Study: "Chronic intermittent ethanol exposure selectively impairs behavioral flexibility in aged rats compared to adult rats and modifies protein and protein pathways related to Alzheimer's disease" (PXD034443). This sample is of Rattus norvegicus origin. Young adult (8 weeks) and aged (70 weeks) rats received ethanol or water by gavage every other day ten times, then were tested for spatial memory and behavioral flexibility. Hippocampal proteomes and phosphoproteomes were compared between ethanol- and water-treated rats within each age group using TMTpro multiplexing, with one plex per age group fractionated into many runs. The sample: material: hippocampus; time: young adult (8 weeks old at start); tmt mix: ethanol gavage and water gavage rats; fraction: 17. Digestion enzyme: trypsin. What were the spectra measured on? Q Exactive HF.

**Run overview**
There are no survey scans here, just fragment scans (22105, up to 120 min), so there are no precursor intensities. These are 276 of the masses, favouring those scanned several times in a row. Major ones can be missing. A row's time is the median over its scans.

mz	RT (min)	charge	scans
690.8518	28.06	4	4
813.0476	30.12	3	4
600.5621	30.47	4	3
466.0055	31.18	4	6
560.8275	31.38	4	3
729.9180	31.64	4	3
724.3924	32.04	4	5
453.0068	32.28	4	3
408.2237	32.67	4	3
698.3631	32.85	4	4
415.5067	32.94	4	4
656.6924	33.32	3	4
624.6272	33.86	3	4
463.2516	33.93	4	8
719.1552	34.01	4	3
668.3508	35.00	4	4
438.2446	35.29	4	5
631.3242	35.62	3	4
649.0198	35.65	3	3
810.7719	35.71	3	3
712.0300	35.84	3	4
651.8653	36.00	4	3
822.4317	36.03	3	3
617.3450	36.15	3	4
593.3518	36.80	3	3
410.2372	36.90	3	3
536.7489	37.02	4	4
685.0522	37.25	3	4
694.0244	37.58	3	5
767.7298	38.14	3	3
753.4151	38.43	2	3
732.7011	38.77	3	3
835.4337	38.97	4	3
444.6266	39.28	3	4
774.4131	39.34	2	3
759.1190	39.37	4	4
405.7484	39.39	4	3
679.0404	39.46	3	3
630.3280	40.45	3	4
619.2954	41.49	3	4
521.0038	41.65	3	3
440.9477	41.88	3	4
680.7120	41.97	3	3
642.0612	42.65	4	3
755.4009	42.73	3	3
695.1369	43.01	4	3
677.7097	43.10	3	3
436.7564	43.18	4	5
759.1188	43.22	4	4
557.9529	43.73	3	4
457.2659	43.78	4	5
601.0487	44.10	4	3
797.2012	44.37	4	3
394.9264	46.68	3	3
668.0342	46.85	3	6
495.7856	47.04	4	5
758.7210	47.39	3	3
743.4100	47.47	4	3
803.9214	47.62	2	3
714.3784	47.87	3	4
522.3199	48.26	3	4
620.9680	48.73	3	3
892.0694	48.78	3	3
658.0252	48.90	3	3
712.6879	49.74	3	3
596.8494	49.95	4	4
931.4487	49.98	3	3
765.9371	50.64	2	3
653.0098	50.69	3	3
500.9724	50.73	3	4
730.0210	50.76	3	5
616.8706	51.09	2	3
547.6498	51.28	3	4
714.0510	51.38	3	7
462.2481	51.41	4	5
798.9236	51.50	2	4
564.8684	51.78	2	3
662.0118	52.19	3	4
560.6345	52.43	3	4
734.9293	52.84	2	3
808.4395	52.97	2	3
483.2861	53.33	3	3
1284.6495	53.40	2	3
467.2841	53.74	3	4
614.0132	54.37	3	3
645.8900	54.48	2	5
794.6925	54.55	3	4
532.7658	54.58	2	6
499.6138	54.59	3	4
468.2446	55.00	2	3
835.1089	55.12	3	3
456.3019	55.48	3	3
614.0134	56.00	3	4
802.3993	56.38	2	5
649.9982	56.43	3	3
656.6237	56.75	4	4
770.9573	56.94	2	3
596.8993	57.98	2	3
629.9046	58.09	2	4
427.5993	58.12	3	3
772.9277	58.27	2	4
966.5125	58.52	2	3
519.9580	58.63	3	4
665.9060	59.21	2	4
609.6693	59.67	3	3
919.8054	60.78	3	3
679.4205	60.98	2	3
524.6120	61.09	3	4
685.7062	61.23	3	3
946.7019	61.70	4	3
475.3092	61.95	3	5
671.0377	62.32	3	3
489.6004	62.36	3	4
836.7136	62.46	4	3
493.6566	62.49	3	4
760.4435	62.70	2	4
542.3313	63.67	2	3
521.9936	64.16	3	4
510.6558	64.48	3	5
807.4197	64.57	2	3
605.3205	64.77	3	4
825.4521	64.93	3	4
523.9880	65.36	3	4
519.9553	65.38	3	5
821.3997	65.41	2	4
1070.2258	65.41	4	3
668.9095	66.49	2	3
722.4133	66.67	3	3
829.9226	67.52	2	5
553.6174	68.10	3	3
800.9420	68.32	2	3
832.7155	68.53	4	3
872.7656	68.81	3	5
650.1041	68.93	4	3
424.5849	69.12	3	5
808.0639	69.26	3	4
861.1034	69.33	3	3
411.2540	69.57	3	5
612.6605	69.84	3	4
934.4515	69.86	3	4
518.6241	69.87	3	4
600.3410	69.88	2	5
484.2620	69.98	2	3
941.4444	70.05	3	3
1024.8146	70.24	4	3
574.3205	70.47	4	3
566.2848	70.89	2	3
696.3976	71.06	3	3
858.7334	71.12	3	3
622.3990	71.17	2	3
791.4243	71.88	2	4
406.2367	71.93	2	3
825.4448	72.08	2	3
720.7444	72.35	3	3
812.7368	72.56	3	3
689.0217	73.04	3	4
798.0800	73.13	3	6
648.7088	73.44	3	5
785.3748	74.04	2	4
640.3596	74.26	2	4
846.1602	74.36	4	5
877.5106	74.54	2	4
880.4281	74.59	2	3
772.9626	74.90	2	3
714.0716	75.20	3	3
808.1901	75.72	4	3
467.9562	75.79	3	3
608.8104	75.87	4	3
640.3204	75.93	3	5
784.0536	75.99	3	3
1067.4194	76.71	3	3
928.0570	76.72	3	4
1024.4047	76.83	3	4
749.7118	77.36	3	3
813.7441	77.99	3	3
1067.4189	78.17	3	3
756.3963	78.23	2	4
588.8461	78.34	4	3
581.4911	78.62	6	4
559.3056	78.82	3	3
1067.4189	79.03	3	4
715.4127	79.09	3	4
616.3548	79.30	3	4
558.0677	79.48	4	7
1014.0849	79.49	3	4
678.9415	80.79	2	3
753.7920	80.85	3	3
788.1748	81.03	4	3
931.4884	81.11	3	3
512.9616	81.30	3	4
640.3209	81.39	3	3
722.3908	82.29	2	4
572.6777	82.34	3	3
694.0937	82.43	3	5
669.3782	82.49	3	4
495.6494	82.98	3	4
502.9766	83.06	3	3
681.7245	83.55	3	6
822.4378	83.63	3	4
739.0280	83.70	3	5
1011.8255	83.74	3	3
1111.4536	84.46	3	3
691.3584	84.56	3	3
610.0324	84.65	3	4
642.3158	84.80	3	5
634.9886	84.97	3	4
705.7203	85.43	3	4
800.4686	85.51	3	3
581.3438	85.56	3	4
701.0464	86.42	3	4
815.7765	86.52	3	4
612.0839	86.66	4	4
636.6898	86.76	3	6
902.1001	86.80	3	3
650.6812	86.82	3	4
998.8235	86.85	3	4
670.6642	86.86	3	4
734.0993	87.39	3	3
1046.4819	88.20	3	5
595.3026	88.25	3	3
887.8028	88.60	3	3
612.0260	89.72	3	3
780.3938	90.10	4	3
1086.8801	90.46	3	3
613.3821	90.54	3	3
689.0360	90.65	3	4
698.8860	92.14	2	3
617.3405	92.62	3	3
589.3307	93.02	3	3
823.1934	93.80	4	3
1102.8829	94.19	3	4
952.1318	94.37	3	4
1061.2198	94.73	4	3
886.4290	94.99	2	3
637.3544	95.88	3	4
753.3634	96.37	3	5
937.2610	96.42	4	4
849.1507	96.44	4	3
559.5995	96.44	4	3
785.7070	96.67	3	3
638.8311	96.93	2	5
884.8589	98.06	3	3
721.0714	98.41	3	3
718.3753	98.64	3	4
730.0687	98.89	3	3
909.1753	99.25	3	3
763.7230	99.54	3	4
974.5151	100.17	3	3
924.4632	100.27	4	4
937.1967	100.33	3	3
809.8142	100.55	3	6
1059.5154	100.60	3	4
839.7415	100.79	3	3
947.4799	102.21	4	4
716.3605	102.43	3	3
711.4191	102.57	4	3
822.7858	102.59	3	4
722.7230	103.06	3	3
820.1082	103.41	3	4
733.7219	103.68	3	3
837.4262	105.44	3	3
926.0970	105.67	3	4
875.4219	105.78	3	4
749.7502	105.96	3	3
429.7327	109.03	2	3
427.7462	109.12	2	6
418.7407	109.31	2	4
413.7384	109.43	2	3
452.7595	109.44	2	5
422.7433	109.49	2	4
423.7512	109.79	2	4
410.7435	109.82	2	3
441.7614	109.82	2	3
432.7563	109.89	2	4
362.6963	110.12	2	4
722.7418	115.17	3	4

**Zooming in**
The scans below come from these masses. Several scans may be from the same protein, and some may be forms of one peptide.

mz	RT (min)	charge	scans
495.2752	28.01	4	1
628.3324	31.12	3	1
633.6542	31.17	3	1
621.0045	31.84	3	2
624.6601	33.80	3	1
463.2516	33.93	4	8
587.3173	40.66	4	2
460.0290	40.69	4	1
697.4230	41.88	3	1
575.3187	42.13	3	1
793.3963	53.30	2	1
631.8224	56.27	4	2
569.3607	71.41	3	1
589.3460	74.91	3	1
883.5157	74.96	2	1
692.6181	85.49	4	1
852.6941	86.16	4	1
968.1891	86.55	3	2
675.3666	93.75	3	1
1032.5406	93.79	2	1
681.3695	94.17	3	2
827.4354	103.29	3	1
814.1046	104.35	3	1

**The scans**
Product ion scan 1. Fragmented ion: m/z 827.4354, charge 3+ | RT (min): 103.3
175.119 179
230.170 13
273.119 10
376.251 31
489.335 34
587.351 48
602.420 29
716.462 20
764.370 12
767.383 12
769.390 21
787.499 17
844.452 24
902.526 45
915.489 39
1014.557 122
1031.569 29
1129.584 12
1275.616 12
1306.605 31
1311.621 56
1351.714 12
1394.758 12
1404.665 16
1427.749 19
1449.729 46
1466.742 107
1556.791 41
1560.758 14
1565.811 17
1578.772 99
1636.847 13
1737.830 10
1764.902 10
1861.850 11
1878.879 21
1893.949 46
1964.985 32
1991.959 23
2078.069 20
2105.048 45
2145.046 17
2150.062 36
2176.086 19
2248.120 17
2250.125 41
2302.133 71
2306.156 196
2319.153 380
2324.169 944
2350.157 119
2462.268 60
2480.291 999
What each peak is: [(175.119, "y1"), (587.351, "y5"), (844.452, "y8"), (915.489, "y9"), (1014.557, "y10"), (1129.584, "y11"), (1427.749, "y14"), (1578.772, "y15"), (1878.879, "y18"), (1991.959, "y19"), (2105.048, "y20"), (376.251, "b1"), (489.335, "b2"), (602.420, "b3"), (716.462, "b4"), (787.499, "b5"), (902.526, "b6"), (1351.714, "b10"), (1466.742, "b11"), (1565.811, "b12"), (1636.847, "b13"), (1764.902, "b15"), (1893.949, "b16"), (1964.985, "b17"), (2078.069, "b18"), (273.119, "y2-NH3"), (1560.758, "y15-H2O"), (1861.850, "y18-NH3"), (2480.291, "prec")]
Proposed peptide: [TMTpro]-ALINADELANDVAGAEALLDR with a sodium ion in place of a proton (+21.982 Da) (unlocalised) [90%]
Source protein: Spectrin alpha chain, non-erythrocytic 1 (Sptan1, P16086)

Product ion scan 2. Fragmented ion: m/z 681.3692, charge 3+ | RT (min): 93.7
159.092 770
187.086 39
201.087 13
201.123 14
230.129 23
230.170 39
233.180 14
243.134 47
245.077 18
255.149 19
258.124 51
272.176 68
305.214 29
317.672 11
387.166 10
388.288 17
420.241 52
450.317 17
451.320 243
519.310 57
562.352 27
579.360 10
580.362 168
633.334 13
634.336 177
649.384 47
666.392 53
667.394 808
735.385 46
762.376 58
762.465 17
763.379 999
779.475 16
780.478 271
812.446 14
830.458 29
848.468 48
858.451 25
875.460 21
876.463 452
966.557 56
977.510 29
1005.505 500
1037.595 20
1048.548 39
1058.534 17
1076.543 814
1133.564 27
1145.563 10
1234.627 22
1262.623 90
What each peak is: [(451.320, "y1"), (580.362, "y2"), (667.394, "y3"), (780.478, "y4"), (966.557, "y5"), (1037.595, "y6"), (420.241, "b1"), (519.310, "b2"), (634.336, "b3"), (763.379, "b4"), (876.463, "b5"), (1005.505, "b6"), (1076.543, "b7"), (1262.623, "b8"), (562.352, "y2-H2O"), (649.384, "y3-H2O"), (762.465, "y4-H2O"), (858.451, "b5-H2O"), (1058.534, "b7-H2O"), (735.385, "a4"), (848.468, "a5"), (977.510, "a6"), (1048.548, "a7"), (1234.627, "a8"), (201.087, "internal EA"), (201.123, "internal IS"), (230.129, "internal AW-CO"), (243.134, "internal EI"), (245.077, "internal DE"), (258.124, "internal AW"), (387.166, "internal EAW"), (159.092, "imm. W"), (305.214, "intact tag")]
Proposed peptide: [TMTpro]-DVDEIEAWISEK[TMTpro] [99%]
Source protein: Spectrin alpha chain, non-erythrocytic 1 (Sptan1, P16086)

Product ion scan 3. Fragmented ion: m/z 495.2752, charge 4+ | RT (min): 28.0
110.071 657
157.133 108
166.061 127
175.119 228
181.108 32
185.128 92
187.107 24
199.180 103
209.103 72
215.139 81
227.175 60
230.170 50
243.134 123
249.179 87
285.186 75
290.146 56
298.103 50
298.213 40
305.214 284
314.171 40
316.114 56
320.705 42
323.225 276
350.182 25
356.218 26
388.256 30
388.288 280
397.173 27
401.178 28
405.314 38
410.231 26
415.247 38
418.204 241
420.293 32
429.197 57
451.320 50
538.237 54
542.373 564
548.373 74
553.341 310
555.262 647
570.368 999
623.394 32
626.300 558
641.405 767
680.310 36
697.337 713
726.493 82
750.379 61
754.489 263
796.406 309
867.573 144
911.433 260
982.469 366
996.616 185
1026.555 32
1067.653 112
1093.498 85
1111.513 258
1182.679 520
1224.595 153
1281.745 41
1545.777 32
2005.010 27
What each peak is: [(175.119, "y1"), (290.146, "y2"), (418.204, "y3"), (555.262, "y4"), (626.300, "y5"), (697.337, "y6"), (796.406, "y7"), (911.433, "y8"), (982.469, "y9"), (1111.513, "y10"), (1224.595, "y11"), (1545.777, "y14"), (570.368, "b2"), (641.405, "b3"), (754.489, "b4"), (867.573, "b5"), (996.616, "b6"), (1067.653, "b7"), (1182.679, "b8"), (1281.745, "b9"), (401.178, "y3-NH3"), (538.237, "y4-NH3"), (680.310, "y6-NH3"), (1093.498, "y10-H2O"), (553.341, "b2-NH3"), (623.394, "b3-H2O"), (405.314, "a1"), (542.373, "a2"), (726.493, "a4"), (157.133, "internal AL-CO"), (181.108, "internal HA-CO"), (185.128, "internal AL"), (199.180, "internal LL-CO"), (209.103, "internal HA"), (215.139, "internal LE-CO"), (227.175, "internal LL"), (243.134, "internal LE"), (298.103, "internal EAD-H2O"), (298.213, "internal ALL"), (314.171, "internal LEA"), (316.114, "internal EAD"), (356.218, "internal LLE"), (429.197, "internal LEAD"), (110.071, "imm. H"), (305.214, "intact tag")]
Proposed peptide: K[TMTpro]HALLEADVAAHQDR [90%] or [TMTpro]-KHALLEADVAAHQDR [10%]
The peaks do not settle the modification site.
Source protein: Spectrin alpha chain, non-erythrocytic 1 (Sptan1, P16086)

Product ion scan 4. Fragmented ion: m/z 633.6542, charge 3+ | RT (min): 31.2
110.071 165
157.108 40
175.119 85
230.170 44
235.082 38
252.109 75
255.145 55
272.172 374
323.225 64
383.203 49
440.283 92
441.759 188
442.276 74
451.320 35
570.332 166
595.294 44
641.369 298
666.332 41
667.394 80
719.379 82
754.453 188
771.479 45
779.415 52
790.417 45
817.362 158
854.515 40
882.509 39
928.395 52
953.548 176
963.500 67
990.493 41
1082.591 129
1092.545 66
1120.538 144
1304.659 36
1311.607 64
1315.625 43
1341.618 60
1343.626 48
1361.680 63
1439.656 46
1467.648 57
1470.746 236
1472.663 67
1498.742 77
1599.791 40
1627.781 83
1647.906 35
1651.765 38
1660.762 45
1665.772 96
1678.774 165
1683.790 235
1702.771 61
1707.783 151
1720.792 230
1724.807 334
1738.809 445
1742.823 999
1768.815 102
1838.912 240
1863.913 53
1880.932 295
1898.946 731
What each peak is: [(175.119, "y1"), (272.172, "y2"), (595.294, "y5"), (666.332, "y6"), (779.415, "y7"), (442.276, "b1"), (570.332, "b2"), (641.369, "b3"), (754.453, "b4"), (882.509, "b5"), (441.759, "b5²⁺"), (953.548, "b6"), (1120.538, "b7"), (1304.659, "b9"), (1361.680, "b10"), (1498.742, "b11"), (1627.781, "b12"), (157.108, "y1-H2O"), (255.145, "y2-NH3"), (383.203, "y3-H2O"), (928.395, "y8-H2O"), (1311.607, "y12-H2O"), (854.515, "a5"), (1092.545, "a7"), (1470.746, "a11"), (1599.791, "a12"), (1898.946, "prec"), (110.071, "imm. H")]
Proposed peptide: [TMTpro]-HQALQAEIAGHEPR with a calcium ion in place of two protons (+37.947 Da); the site is not settled [90%]
Source protein: Spectrin alpha chain, non-erythrocytic 1 (Sptan1, P16086)

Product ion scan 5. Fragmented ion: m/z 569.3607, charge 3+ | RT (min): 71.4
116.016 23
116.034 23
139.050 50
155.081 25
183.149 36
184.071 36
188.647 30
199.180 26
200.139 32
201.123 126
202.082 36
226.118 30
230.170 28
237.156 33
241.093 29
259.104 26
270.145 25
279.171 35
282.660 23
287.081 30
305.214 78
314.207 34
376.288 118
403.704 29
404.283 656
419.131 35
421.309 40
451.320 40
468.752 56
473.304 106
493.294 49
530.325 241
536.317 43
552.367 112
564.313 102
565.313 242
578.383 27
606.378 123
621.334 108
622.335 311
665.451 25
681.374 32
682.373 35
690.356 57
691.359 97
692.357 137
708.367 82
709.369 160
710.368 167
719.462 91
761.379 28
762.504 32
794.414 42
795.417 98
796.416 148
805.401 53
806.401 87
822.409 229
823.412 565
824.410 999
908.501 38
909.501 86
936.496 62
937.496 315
What each peak is: [(451.320, "y1"), (552.367, "y2"), (665.451, "y3"), (762.504, "y4"), (493.294, "b2"), (606.378, "b3"), (719.462, "b4"), (578.383, "a3"), (305.214, "intact tag")]
Proposed peptide: [TMTpro]-STLIPAGPITK[TMTpro] [90%]
Source protein: Family with sequence similarity 117, member B (Fam117b, F1M8D5)

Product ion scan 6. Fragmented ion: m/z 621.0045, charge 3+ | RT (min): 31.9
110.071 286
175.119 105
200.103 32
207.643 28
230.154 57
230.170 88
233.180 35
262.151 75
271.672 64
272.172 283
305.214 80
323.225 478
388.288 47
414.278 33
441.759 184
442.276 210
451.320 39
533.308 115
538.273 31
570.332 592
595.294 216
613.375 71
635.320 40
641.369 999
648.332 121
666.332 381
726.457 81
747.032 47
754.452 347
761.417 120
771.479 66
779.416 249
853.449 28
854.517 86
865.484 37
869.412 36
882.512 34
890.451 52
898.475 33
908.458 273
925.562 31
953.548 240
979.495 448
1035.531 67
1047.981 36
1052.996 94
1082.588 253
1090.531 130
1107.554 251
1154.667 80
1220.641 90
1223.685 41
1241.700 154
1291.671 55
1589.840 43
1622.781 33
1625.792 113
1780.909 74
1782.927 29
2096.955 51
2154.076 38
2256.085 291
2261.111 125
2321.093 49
Against scan 4, the neutral mass is about 37.95 Da lighter. Shared peaks include that scan's b5, b5²⁺, b6, y1, y2, y5, y6 and y7. Shifted by that mass: that scan's b7 to 1082.588, b12 to 1589.840.
What each peak is: [(175.119, "y1"), (272.172, "y2"), (538.273, "y4"), (595.294, "y5"), (666.332, "y6"), (779.416, "y7"), (908.458, "y8"), (979.495, "y9"), (1107.554, "y10"), (1220.641, "y11"), (1291.671, "y12"), (442.276, "b1"), (570.332, "b2"), (641.369, "b3"), (754.452, "b4"), (882.512, "b5"), (441.759, "b5²⁺"), (953.548, "b6"), (1082.588, "b7"), (1589.840, "b12"), (890.451, "y8-H2O"), (1090.531, "y10-NH3"), (865.484, "b5-NH3"), (414.278, "a1"), (613.375, "a3"), (726.457, "a4"), (854.517, "a5"), (200.103, "internal QA"), (110.071, "imm. H"), (305.214, "intact tag")]
Proposed peptide: [TMTpro]-HQALQAEIAGHEPR [99%]
Source protein: Spectrin alpha chain, non-erythrocytic 1 (Sptan1, P16086)

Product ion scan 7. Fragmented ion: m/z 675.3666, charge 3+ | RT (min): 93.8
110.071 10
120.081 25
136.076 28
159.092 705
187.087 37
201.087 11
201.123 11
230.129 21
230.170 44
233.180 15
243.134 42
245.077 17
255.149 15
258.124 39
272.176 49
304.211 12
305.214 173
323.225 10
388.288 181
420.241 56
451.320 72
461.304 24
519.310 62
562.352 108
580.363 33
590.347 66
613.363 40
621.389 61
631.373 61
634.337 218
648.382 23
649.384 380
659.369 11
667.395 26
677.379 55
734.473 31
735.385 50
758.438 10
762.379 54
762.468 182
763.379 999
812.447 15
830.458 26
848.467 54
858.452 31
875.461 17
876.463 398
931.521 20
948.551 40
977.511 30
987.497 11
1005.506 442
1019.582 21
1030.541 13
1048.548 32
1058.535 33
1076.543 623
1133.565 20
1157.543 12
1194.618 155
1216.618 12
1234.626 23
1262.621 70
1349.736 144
What each peak is: -
Proposed peptide: no peptide assigned

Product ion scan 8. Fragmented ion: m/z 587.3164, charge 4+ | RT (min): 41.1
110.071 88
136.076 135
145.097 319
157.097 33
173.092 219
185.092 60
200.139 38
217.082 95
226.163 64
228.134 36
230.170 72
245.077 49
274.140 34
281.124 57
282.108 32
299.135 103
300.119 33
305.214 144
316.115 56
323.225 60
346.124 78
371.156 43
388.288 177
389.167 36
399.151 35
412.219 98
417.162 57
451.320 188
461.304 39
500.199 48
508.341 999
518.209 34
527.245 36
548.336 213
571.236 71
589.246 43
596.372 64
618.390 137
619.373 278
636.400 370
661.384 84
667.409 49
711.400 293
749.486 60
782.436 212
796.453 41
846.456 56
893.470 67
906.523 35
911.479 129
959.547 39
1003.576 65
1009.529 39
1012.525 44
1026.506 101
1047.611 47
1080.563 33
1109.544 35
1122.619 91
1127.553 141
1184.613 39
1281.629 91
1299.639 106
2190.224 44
What each peak is: [(451.320, "y1"), (226.163, "y1²⁺"), (508.341, "y2"), (636.400, "y3"), (749.486, "y4"), (1047.611, "y7"), (173.092, "b2"), (274.140, "b3"), (389.167, "b4"), (518.209, "b5"), (589.246, "b6"), (1184.613, "b8"), (1299.639, "b9"), (618.390, "y3-H2O"), (619.373, "y3-NH3"), (371.156, "b4-H2O"), (500.199, "b5-H2O"), (571.236, "b6-H2O"), (1281.629, "b9-H2O"), (145.097, "a2"), (157.097, "internal PS-CO"), (185.092, "internal PS"), (200.139, "internal NL-CO"), (217.082, "internal TD"), (228.134, "internal NL"), (245.077, "internal DE"), (281.124, "internal PSN-H2O"), (282.108, "internal DPS-H2O"), (299.135, "internal PSN"), (300.119, "internal DPS"), (316.115, "internal DEA"), (346.124, "internal TDE"), (412.219, "internal PSNL"), (417.162, "internal ATDE"), (548.336, "internal K[TMTpro]D"), (596.372, "internal YK[TMTpro]"), (667.409, "internal AYK[TMTpro]"), (711.400, "internal YK[TMTpro]D"), (782.436, "internal AYK[TMTpro]D"), (796.453, "internal EAYK[TMTpro]"), (136.076, "imm. Y"), (305.214, "intact tag")]
Proposed peptide: TATDEAYK[TMTpro]DPSNLQGK[TMTpro] [99%]
Source protein: Spectrin alpha chain, non-erythrocytic 1 (Sptan1, P16086)

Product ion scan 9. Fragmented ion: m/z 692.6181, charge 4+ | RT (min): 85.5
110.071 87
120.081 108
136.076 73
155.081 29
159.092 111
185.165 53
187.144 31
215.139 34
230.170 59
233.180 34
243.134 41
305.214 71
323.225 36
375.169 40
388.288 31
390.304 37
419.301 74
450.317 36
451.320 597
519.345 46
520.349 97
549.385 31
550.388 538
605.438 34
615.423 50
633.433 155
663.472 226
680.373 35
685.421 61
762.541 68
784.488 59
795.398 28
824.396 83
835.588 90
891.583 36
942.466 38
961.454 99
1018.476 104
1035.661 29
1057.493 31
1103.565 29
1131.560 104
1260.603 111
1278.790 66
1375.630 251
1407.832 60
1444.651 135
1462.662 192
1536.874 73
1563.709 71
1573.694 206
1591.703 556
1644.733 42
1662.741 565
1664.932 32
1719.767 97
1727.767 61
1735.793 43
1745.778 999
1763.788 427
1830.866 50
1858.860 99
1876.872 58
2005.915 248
What each peak is: [(451.320, "y1"), (550.388, "y2"), (663.472, "y3"), (762.541, "y4"), (891.583, "y5"), (824.396, "b4"), (961.454, "b5"), (1018.476, "b6"), (1131.560, "b7"), (1260.603, "b8"), (1375.630, "b9"), (1462.662, "b10"), (1591.703, "b11"), (1662.741, "b12"), (1763.788, "b13"), (1876.872, "b14"), (2005.915, "b15"), (1444.651, "b10-H2O"), (1573.694, "b11-H2O"), (1644.733, "b12-H2O"), (1745.778, "b13-H2O"), (1858.860, "b14-H2O"), (1103.565, "a7"), (1563.709, "a11"), (1735.793, "a13"), (187.144, "internal TL-CO"), (215.139, "internal TL"), (243.134, "internal IE"), (110.071, "imm. H"), (305.214, "intact tag")]
Proposed peptide: [TMTpro]-C[Carbamidomethyl]EVMHGIEDSEATLEVIVK[TMTpro] [99%]
Source protein: Aggrecan core protein (Acan, P07897)

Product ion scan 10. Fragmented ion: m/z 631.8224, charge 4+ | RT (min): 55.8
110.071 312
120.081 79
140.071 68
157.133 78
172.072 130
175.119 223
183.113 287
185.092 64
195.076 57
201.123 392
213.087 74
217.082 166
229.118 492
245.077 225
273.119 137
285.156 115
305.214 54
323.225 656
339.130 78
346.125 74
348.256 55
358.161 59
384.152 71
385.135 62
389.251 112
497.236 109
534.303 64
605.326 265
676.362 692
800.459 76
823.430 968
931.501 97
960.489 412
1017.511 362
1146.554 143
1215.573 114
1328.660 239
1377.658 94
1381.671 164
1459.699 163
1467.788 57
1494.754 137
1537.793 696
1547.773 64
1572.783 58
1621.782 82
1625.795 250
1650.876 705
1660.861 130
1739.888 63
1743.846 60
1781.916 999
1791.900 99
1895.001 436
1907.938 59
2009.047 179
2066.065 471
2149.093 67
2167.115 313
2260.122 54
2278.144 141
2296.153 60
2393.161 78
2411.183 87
What each peak is: [(175.119, "y1"), (389.251, "y3"), (605.326, "y5"), (676.362, "y6"), (823.430, "y7"), (960.489, "y8"), (1017.511, "y9"), (1146.554, "y10"), (1215.573, "y11-H2O"), (1328.660, "y12-H2O"), (1459.699, "y13-H2O"), (1572.783, "y14-H2O"), (1743.846, "y16-H2O"), (273.119, "internal TGN"), (285.156, "internal GNL"), (346.125, "internal DET"), (110.071, "imm. H"), (120.081, "imm. F"), (305.214, "intact tag")]
Proposed peptide: [TMTpro]-LDETGNLMISEGHFASETIR [90%]
Source protein: Spectrin alpha chain, non-erythrocytic 1 (Sptan1, P16086)

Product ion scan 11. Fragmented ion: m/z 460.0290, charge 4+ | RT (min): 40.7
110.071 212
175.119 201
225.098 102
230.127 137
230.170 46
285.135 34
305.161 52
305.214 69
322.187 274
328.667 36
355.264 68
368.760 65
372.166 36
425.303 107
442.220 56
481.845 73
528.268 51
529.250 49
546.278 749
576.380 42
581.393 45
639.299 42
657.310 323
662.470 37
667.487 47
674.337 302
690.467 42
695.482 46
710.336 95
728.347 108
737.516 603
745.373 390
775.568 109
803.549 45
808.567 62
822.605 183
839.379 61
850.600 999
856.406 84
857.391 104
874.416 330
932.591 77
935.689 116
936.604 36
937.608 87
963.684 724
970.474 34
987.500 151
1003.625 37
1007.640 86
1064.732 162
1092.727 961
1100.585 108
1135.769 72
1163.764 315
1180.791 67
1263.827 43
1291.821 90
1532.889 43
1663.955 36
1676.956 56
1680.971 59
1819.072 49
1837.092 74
What each peak is: [(175.119, "y1"), (322.187, "y2"), (230.127, "y3²⁺"), (546.278, "y4"), (674.337, "y5"), (745.373, "y6"), (874.416, "y7"), (987.500, "y8"), (1100.585, "y9"), (737.516, "b1"), (850.600, "b2"), (963.684, "b3"), (1092.727, "b4"), (1163.764, "b5"), (1291.821, "b6"), (305.161, "y2-NH3"), (442.220, "y3-NH3"), (528.268, "y4-H2O"), (529.250, "y4-NH3"), (657.310, "y5-NH3"), (328.667, "y5-H2O²⁺"), (728.347, "y6-NH3"), (856.406, "y7-H2O"), (857.391, "y7-NH3"), (970.474, "y8-NH3"), (822.605, "a2"), (935.689, "a3"), (1064.732, "a4"), (1135.769, "a5"), (1263.827, "a6"), (1837.092, "prec"), (225.098, "internal SH"), (285.135, "internal HF"), (372.166, "internal SHF"), (110.071, "imm. H"), (305.214, "intact tag")]
Proposed peptide: [TMTpro]-K[TMTpro]LLEAQSHFR [99%]
Source protein: Spectrin alpha chain, non-erythrocytic 1 (Sptan1, P16086)

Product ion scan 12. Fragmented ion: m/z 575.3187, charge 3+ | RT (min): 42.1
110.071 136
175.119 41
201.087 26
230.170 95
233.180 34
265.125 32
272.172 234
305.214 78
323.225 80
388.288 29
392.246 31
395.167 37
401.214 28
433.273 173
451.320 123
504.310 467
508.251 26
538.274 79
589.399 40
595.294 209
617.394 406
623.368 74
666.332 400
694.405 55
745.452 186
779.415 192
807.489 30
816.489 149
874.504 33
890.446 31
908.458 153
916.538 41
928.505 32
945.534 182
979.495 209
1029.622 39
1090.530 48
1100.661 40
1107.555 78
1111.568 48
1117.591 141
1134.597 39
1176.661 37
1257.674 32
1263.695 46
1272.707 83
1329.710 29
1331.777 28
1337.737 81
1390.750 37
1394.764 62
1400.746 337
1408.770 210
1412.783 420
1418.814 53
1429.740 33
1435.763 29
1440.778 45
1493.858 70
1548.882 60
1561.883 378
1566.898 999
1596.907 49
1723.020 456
Against scan 6, the neutral mass is about 137.06 Da lighter. The peaks in common include that scan's y2, y4, y5, y6, y7, y8, y9 and y10. Shifted by that mass: scan 6's b2 to 433.273 (b1 here), b3 to 504.310 (b2 here), b4 to 617.394 (b3 here), b5 to 745.452 (b4 here), b6 to 816.489 (b5 here).
What each peak is: [(175.119, "y1"), (272.172, "y2"), (401.214, "y3"), (538.274, "y4"), (595.294, "y5"), (666.332, "y6"), (779.415, "y7"), (908.458, "y8"), (979.495, "y9"), (1107.555, "y10"), (433.273, "b1"), (504.310, "b2"), (617.394, "b3"), (745.452, "b4"), (816.489, "b5"), (945.534, "b6"), (890.446, "y8-H2O"), (1090.530, "y10-NH3"), (928.505, "b6-NH3"), (589.399, "a3"), (201.087, "internal AE"), (395.167, "internal AGHE"), (110.071, "imm. H"), (305.214, "intact tag")]
Proposed peptide: [TMTpro]-QALQAEIAGHEPR [99%]
Source protein: Spectrin alpha chain, non-erythrocytic 1 (Sptan1, P16086)

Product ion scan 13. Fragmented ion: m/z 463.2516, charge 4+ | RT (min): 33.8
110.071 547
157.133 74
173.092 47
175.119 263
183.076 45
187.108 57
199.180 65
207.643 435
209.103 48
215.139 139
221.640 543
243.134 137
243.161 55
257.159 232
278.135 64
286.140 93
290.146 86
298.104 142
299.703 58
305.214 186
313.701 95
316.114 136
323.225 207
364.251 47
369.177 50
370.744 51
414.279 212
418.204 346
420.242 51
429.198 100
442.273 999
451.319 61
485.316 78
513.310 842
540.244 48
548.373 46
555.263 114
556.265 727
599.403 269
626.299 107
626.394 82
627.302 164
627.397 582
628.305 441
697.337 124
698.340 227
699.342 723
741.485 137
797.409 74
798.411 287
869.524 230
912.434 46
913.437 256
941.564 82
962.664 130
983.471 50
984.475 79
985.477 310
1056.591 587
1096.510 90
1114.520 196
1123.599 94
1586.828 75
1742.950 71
Against scan 3, this peptide measures about 128.09 Da lighter. The peaks in common include scan 3's y1, y2, y3, y4, y5 and y6. Moved by the same mass: scan 3's b2 to 442.273 (b1 here), b3 to 513.310 (b2 here), b4 to 626.394 (b3 here).
What each peak is: [(175.119, "y1"), (290.146, "y2"), (418.204, "y3"), (555.263, "y4"), (278.135, "y4²⁺"), (626.299, "y5"), (697.337, "y6"), (556.265, "y10²⁺"), (442.273, "b1"), (221.640, "b1²⁺"), (513.310, "b2"), (257.159, "b2²⁺"), (626.394, "b3"), (313.701, "b3²⁺"), (414.279, "a1"), (485.316, "a2"), (209.103, "internal AH"), (215.139, "internal LE-CO"), (243.134, "internal LE"), (286.140, "internal ADV"), (298.104, "internal EAD-H2O"), (316.114, "internal EAD"), (429.198, "internal LEAD"), (110.071, "imm. H"), (305.214, "intact tag")]
Proposed peptide: [TMTpro]-HALLEADVAAHQDR [99%]
Source protein: Spectrin alpha chain, non-erythrocytic 1 (Sptan1, P16086)

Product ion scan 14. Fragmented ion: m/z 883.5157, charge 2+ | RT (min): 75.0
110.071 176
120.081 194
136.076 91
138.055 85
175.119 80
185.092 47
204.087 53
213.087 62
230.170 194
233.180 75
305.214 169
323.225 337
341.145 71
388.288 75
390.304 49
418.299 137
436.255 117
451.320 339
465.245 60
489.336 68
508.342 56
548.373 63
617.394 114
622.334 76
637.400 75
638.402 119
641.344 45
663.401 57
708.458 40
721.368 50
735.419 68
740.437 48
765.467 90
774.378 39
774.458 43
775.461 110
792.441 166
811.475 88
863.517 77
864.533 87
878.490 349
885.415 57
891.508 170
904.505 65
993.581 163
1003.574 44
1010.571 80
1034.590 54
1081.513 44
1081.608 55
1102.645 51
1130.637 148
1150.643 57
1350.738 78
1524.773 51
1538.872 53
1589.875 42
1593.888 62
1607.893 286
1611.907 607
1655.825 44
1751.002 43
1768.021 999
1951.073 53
What each peak is: [(451.320, "y1"), (637.400, "y2"), (774.458, "y3"), (418.299, "b1"), (489.336, "b2"), (617.394, "b3"), (390.304, "a1"), (110.071, "imm. H"), (120.081, "imm. F"), (305.214, "intact tag")]
Proposed peptide: [TMTpro]-LAQFVEHWK[TMTpro] [99%]
Source protein: Spectrin alpha chain, non-erythrocytic 1 (Sptan1, P16086)

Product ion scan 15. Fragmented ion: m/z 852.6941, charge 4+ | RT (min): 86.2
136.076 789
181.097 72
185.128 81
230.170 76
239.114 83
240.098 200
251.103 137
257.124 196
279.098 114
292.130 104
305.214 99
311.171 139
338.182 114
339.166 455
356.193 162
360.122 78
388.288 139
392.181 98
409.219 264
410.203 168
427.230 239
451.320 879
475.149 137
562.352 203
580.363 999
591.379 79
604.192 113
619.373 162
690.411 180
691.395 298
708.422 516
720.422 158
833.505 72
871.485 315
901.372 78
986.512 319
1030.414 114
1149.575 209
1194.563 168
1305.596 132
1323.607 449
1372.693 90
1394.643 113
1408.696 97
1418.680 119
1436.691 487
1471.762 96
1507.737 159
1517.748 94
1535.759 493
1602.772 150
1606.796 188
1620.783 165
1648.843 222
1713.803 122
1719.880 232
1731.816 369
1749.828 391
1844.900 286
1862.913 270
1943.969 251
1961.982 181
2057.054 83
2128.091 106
What each peak is: [(451.320, "y1"), (580.363, "y2"), (708.422, "y3"), (871.485, "y4"), (986.512, "y5"), (1149.575, "y6"), (257.124, "b2"), (356.193, "b3"), (427.230, "b4"), (901.372, "b8"), (1030.414, "b9"), (1620.783, "b12"), (1749.828, "b13"), (1862.913, "b14"), (1961.982, "b15"), (562.352, "y2-H2O"), (690.411, "y3-H2O"), (691.395, "y3-NH3"), (239.114, "b2-H2O"), (240.098, "b2-NH3"), (338.182, "b3-H2O"), (339.166, "b3-NH3"), (409.219, "b4-H2O"), (410.203, "b4-NH3"), (1602.772, "b12-H2O"), (1731.816, "b13-H2O"), (1844.900, "b14-H2O"), (1943.969, "b15-H2O"), (2057.054, "b16-H2O"), (2128.091, "b17-H2O"), (185.128, "internal LA"), (251.103, "internal YD-CO"), (279.098, "internal YD"), (292.130, "internal YQ"), (360.122, "internal PM[Oxidation]D"), (392.181, "internal LYD"), (475.149, "internal PM[Oxidation]DD"), (591.379, "internal TGK[TMTpro]"), (604.192, "internal PM[Oxidation]DDE"), (619.373, "internal GK[TMTpro]E"), (720.422, "internal ETGK[TMTpro]"), (136.076, "imm. Y"), (305.214, "intact tag")]
Proposed peptide: QQVAPM[Oxidation]DDETGK[TMTpro]ELVLALYDYQEK[TMTpro] [85%] or QQVAP[Oxidation]MDDETGK[TMTpro]ELVLALYDYQEK[TMTpro] [10%]
The peaks do not settle the modification site.
Source protein: Spectrin alpha chain, non-erythrocytic 1 (Sptan1, P16086)

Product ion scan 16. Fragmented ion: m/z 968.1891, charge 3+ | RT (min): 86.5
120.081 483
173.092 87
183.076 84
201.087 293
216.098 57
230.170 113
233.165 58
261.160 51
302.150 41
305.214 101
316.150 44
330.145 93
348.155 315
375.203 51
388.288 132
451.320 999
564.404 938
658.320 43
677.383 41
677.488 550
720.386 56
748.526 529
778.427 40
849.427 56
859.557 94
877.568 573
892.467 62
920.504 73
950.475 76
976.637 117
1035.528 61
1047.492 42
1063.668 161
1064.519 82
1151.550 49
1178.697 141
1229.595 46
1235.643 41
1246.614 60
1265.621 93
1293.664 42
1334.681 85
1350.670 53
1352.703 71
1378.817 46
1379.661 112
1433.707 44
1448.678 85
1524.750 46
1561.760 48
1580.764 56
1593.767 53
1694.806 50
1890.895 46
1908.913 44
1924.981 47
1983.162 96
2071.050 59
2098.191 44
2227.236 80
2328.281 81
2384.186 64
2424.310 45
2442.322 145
What each peak is: [(451.320, "y1"), (564.404, "y2"), (677.488, "y3"), (748.526, "y4"), (877.568, "y5"), (976.637, "y6"), (1063.668, "y7"), (1178.697, "y8"), (1378.817, "y10"), (1983.162, "y13"), (2098.191, "y14"), (2227.236, "y15"), (2328.281, "y16"), (2442.322, "y17"), (201.087, "b2"), (348.155, "b3"), (1352.703, "b9"), (1524.750, "b11"), (859.557, "y5-H2O"), (2424.310, "y17-H2O"), (183.076, "b2-H2O"), (330.145, "b3-H2O"), (658.320, "b6-H2O"), (1334.681, "b9-H2O"), (1593.767, "b12-H2O"), (1908.913, "b15-H2O"), (173.092, "a2"), (216.098, "internal NT"), (233.165, "internal FL-CO"), (261.160, "internal FL"), (316.150, "internal DSL"), (375.203, "internal FLN"), (677.383, "internal EDK[TMTpro]"), (720.386, "internal DK[TMTpro]GD"), (778.427, "internal TEDK[TMTpro]"), (120.081, "imm. F"), (305.214, "intact tag")]
Proposed peptide: EAFLNTEDK[TMTpro]GDSLDSVEALIK[TMTpro] [99%]
Source protein: Spectrin alpha chain, non-erythrocytic 1 (Sptan1, P16086)

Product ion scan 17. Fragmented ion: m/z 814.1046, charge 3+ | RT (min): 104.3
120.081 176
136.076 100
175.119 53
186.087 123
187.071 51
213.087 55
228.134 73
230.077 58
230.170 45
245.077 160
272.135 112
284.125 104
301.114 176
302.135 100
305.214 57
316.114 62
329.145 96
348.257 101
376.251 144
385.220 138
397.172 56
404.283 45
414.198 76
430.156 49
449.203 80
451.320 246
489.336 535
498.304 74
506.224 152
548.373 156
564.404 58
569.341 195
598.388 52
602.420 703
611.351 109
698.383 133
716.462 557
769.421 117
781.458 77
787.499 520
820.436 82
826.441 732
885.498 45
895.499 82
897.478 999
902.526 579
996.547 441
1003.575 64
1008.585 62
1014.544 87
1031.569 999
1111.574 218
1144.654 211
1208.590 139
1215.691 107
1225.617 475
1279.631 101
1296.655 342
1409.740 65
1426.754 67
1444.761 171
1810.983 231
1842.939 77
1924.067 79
Relative to scan 1, the neutral mass is about 39.99 Da lighter. Recurring here: that scan's b1, b2, b3, b4, b5, b6 and y1.
What each peak is: [(175.119, "y1"), (272.135, "y2"), (385.220, "y3"), (498.304, "y4"), (569.341, "y5"), (698.383, "y6"), (769.421, "y7"), (826.441, "y8"), (897.478, "y9"), (996.547, "y10"), (1111.574, "y11"), (1225.617, "y12"), (1296.655, "y13"), (1409.740, "y14"), (376.251, "b1"), (489.336, "b2"), (602.420, "b3"), (716.462, "b4"), (787.499, "b5"), (902.526, "b6"), (1031.569, "b7"), (1144.654, "b8"), (1215.691, "b9"), (1444.761, "b11"), (1208.590, "y12-NH3"), (1279.631, "y13-NH3"), (885.498, "b6-NH3"), (1014.544, "b7-NH3"), (1426.754, "b11-H2O"), (348.257, "a1"), (1003.575, "a7"), (186.087, "internal NA"), (187.071, "internal AD"), (228.134, "internal IN"), (230.077, "internal ND"), (245.077, "internal DE"), (301.114, "internal NAD"), (316.114, "internal ADE"), (329.145, "internal NDV"), (414.198, "internal INAD"), (430.156, "internal NADE"), (305.214, "intact tag")]
Proposed peptide: [TMTpro]-ALINADELANDVAGAEALLD[Dehydrated]R [90%]
Source protein: Spectrin alpha chain, non-erythrocytic 1 (Sptan1, P16086)

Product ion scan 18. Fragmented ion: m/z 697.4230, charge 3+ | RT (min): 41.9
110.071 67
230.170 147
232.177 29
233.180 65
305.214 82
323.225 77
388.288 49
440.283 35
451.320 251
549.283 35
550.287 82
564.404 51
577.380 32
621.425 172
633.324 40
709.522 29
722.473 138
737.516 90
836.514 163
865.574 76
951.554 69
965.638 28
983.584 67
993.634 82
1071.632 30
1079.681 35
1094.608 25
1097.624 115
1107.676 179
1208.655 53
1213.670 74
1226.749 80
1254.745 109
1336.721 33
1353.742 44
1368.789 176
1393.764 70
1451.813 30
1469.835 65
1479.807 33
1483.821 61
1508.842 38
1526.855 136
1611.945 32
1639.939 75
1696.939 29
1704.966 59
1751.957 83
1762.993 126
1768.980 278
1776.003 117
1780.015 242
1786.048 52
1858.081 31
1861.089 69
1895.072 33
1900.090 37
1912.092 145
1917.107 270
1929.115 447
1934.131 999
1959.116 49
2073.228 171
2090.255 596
What each peak is: [(451.320, "y1"), (564.404, "y2"), (621.425, "y3"), (722.473, "y4"), (836.514, "y5"), (983.584, "y6"), (1097.624, "y7"), (1353.742, "y9"), (737.516, "b1"), (865.574, "b2"), (993.634, "b3"), (1107.676, "b4"), (1254.745, "b5"), (1368.789, "b6"), (1469.835, "b7"), (1526.855, "b8"), (1639.939, "b9"), (1208.655, "y8-NH3"), (1336.721, "y9-NH3"), (1451.813, "b7-H2O"), (1508.842, "b8-H2O"), (709.522, "a1"), (965.638, "a3"), (1079.681, "a4"), (1226.749, "a5"), (1611.945, "a9"), (2090.255, "prec"), (305.214, "intact tag")]
Proposed peptide: [TMTpro]-K[TMTpro]QQNFNTGIK[TMTpro] [99%]
Source protein: Spectrin alpha chain, non-erythrocytic 1 (Sptan1, P16086)

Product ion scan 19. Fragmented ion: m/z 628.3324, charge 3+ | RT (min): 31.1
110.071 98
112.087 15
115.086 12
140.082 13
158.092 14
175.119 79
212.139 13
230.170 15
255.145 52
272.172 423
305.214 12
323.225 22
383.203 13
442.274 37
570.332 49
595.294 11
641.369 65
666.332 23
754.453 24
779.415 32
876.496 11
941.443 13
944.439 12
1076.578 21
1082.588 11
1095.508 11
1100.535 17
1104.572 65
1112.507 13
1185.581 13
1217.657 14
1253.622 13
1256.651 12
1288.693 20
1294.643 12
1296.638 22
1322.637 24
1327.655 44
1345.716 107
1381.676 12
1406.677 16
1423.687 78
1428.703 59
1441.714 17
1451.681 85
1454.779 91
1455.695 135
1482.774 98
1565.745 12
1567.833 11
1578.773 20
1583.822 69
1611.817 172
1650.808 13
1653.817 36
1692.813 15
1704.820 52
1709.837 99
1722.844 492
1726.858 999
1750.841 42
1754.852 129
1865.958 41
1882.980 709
Compared with scan 6, the neutral mass is about 21.98 Da heavier. The peaks in common include scan 6's b2, b3, b4, y1, y2, y5, y6 and y7. Moved by the same mass: scan 6's b7 to 1104.572, b12 to 1611.817.
What each peak is: [(175.119, "y1"), (272.172, "y2"), (595.294, "y5"), (666.332, "y6"), (779.415, "y7"), (1441.714, "y13"), (442.274, "b1"), (570.332, "b2"), (641.369, "b3"), (754.453, "b4"), (1104.572, "b7"), (1217.657, "b8"), (1288.693, "b9"), (1345.716, "b10"), (1482.774, "b11"), (1611.817, "b12"), (158.092, "y1-NH3"), (255.145, "y2-NH3"), (383.203, "y3-H2O"), (1112.507, "y10-NH3"), (1296.638, "y12-NH3"), (1076.578, "a7"), (1454.779, "a11"), (1583.822, "a12"), (1882.980, "prec"), (110.071, "imm. H"), (112.087, "imm. R-NH3"), (305.214, "intact tag")]
Proposed peptide: [TMTpro]-HQALQAEIAGHEPR, carrying a sodium ion in place of a proton (+21.982 Da) at an undetermined site [90%]
Source protein: Spectrin alpha chain, non-erythrocytic 1 (Sptan1, P16086)

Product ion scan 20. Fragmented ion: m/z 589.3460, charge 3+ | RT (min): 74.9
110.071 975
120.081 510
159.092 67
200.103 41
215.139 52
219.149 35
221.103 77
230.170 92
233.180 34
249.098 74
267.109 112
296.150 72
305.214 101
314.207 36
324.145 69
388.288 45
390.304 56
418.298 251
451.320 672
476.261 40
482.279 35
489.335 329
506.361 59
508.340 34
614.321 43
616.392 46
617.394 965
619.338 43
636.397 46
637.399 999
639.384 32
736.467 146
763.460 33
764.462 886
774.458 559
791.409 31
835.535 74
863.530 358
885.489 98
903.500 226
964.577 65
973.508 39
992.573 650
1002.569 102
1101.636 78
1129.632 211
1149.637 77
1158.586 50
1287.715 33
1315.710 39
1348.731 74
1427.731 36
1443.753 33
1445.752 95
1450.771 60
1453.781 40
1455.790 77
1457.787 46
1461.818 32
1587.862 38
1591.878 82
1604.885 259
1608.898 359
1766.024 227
Same neutral mass as scan 14, in a different charge state and at about the same time. The peaks in common include that scan's b1, b2, b3, y1, y2 and y3.
What each peak is: [(451.320, "y1"), (637.399, "y2"), (774.458, "y3"), (903.500, "y4"), (1002.569, "y5"), (1149.637, "y6"), (1348.731, "y8"), (418.298, "b1"), (489.335, "b2"), (617.394, "b3"), (764.462, "b4"), (863.530, "b5"), (992.573, "b6"), (1129.632, "b7"), (1315.710, "b8"), (885.489, "y4-H2O"), (390.304, "a1"), (736.467, "a4"), (835.535, "a5"), (964.577, "a6"), (1101.636, "a7"), (1287.715, "a8"), (1766.024, "prec"), (200.103, "internal AQ"), (249.098, "internal EH-H2O"), (267.109, "internal EH"), (296.150, "internal HW-CO"), (324.145, "internal HW"), (110.071, "imm. H"), (120.081, "imm. F"), (159.092, "imm. W"), (305.214, "intact tag")]
Proposed peptide: [TMTpro]-LAQFVEHWK[TMTpro] [99%]
Source protein: Spectrin alpha chain, non-erythrocytic 1 (Sptan1, P16086)

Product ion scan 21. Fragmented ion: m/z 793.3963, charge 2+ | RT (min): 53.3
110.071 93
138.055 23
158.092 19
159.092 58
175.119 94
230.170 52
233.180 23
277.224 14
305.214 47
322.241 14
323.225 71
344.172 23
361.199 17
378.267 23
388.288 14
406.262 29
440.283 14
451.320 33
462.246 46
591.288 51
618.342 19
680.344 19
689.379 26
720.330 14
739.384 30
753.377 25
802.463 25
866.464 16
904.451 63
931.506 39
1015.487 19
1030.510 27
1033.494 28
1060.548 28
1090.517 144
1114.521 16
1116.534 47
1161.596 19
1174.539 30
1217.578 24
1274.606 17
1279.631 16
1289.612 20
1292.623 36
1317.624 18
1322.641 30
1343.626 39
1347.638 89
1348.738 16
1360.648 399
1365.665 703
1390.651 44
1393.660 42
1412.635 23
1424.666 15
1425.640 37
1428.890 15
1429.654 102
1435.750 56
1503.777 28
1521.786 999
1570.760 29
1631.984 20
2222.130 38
What each peak is: [(175.119, "y1"), (361.199, "y2"), (462.246, "y3"), (591.288, "y4"), (720.330, "y5"), (904.451, "y7"), (1033.494, "y8"), (406.262, "b1"), (753.377, "b4"), (866.464, "b5"), (158.092, "y1-NH3"), (344.172, "y2-NH3"), (1015.487, "y8-H2O"), (1116.534, "y9-CH4SO"), (618.342, "b3-CH4SO"), (689.379, "b4-CH4SO"), (802.463, "b5-CH4SO"), (931.506, "b6-CH4SO"), (1060.548, "b7-CH4SO"), (1161.596, "b8-CH4SO"), (1393.660, "b9-H2O"), (378.267, "a1"), (159.092, "imm. W"), (305.214, "intact tag")]
Proposed peptide: [TMTpro]-TM[Oxidation]EALEETWR [90%]
Source protein: Spectrin alpha chain, non-erythrocytic 1 (Sptan1, P16086)

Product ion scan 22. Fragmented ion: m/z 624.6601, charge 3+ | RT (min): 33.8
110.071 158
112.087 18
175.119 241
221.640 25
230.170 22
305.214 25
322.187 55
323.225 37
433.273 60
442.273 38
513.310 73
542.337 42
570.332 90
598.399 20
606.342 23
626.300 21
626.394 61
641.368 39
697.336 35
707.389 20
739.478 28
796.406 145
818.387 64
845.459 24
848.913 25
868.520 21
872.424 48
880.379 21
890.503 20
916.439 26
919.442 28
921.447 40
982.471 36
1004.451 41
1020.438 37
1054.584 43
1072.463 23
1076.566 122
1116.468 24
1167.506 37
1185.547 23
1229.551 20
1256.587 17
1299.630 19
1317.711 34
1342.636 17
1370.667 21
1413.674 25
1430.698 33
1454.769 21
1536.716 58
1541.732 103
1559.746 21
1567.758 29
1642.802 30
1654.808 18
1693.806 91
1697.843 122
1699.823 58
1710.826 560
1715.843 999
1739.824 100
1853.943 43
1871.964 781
Against scan 13, the neutral mass is about 21.98 Da heavier. The peaks in common include that scan's b1, b1²⁺, b2, b3, y1, y5 and y6.
What each peak is: [(175.119, "y1"), (626.300, "y5"), (697.336, "y6"), (796.406, "y7"), (1004.451, "y9"), (1430.698, "y13"), (442.273, "b1"), (221.640, "b1²⁺"), (513.310, "b2"), (626.394, "b3"), (739.478, "b4"), (868.520, "b5"), (1076.566, "b7"), (1317.711, "b10"), (1454.769, "b11"), (1697.843, "b13"), (1116.468, "y10-NH3"), (1229.551, "y11-NH3"), (1342.636, "y12-NH3"), (1413.674, "y13-NH3"), (598.399, "a3"), (1871.964, "prec"), (110.071, "imm. H"), (112.087, "imm. R-NH3"), (305.214, "intact tag")]
Proposed peptide: [TMTpro]-HALLEADVAAHQDR, carrying a sodium ion in place of a proton (+21.982 Da) at an undetermined site [90%]
Source protein: Spectrin alpha chain, non-erythrocytic 1 (Sptan1, P16086)

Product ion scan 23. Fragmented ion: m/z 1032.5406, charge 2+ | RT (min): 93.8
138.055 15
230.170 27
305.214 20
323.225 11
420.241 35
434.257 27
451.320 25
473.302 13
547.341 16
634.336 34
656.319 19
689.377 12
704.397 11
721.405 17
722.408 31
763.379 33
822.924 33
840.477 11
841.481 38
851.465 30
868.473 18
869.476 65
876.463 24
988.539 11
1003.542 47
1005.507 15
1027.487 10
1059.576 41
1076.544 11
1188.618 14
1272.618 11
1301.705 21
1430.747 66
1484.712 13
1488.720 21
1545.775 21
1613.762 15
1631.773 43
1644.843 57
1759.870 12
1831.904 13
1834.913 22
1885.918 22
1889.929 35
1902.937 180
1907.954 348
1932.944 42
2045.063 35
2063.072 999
What each peak is: -
Proposed peptide: no confident match

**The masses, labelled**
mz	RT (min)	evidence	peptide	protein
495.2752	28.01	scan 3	K[TMTpro]HALLEADVAAHQDR (site uncertain)	Sptan1
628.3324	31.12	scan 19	[TMTpro]-HQALQAEIAGHEPR plus a sodium ion in place of a proton (+21.982 Da), site not determined	Sptan1
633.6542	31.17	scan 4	[TMTpro]-HQALQAEIAGHEPR plus a calcium ion in place of two protons (+37.947 Da), site not determined	Sptan1
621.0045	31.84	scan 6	[TMTpro]-HQALQAEIAGHEPR	Sptan1
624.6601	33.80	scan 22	[TMTpro]-HALLEADVAAHQDR with a sodium ion in place of a proton (+21.982 Da) (unlocalised)	Sptan1
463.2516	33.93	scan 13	[TMTpro]-HALLEADVAAHQDR	Sptan1
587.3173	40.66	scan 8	TATDEAYK[TMTpro]DPSNLQGK[TMTpro]	Sptan1
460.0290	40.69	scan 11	[TMTpro]-K[TMTpro]LLEAQSHFR	Sptan1
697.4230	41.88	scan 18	[TMTpro]-K[TMTpro]QQNFNTGIK[TMTpro]	Sptan1
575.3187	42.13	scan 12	[TMTpro]-QALQAEIAGHEPR	Sptan1
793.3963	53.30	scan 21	[TMTpro]-TM[Oxidation]EALEETWR	Sptan1
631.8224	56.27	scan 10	[TMTpro]-LDETGNLMISEGHFASETIR	Sptan1
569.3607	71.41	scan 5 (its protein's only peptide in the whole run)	[TMTpro]-STLIPAGPITK[TMTpro]	Fam117b (rests on one peptide)
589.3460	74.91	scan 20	[TMTpro]-LAQFVEHWK[TMTpro]	Sptan1
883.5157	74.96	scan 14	[TMTpro]-LAQFVEHWK[TMTpro]	Sptan1
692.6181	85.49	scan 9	[TMTpro]-C[Carbamidomethyl]EVMHGIEDSEATLEVIVK[TMTpro]	Acan
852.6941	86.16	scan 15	QQVAPM[Oxidation]DDETGK[TMTpro]ELVLALYDYQEK[TMTpro] (site uncertain)	Sptan1
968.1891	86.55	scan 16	EAFLNTEDK[TMTpro]GDSLDSVEALIK[TMTpro]	Sptan1
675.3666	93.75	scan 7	unknown	-
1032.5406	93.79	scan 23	unknown	-
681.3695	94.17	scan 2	[TMTpro]-DVDEIEAWISEK[TMTpro]	Sptan1
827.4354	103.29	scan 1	[TMTpro]-ALINADELANDVAGAEALLDR with a sodium ion in place of a proton (+21.982 Da) (unlocalised)	Sptan1
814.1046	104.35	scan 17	[TMTpro]-ALINADELANDVAGAEALLD[Dehydrated]R	Sptan1

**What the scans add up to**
- Scans 1, 2, 3, 4, 6, 8, 10, 11, 12, 13, 14, 15, 16, 17, 18, 19, 20, 21 and 22: 14 peptides of Spectrin alpha chain, non-erythrocytic 1 (Sptan1, P16086). These scans cover residues 102-121, 382-402, 595-610, 719-733, 826-839, 958-981, 1465-1485, 1559-1570, 1659-1668, 1845-1853, 2078-2087 and 2171-2180 of its 2472 residues.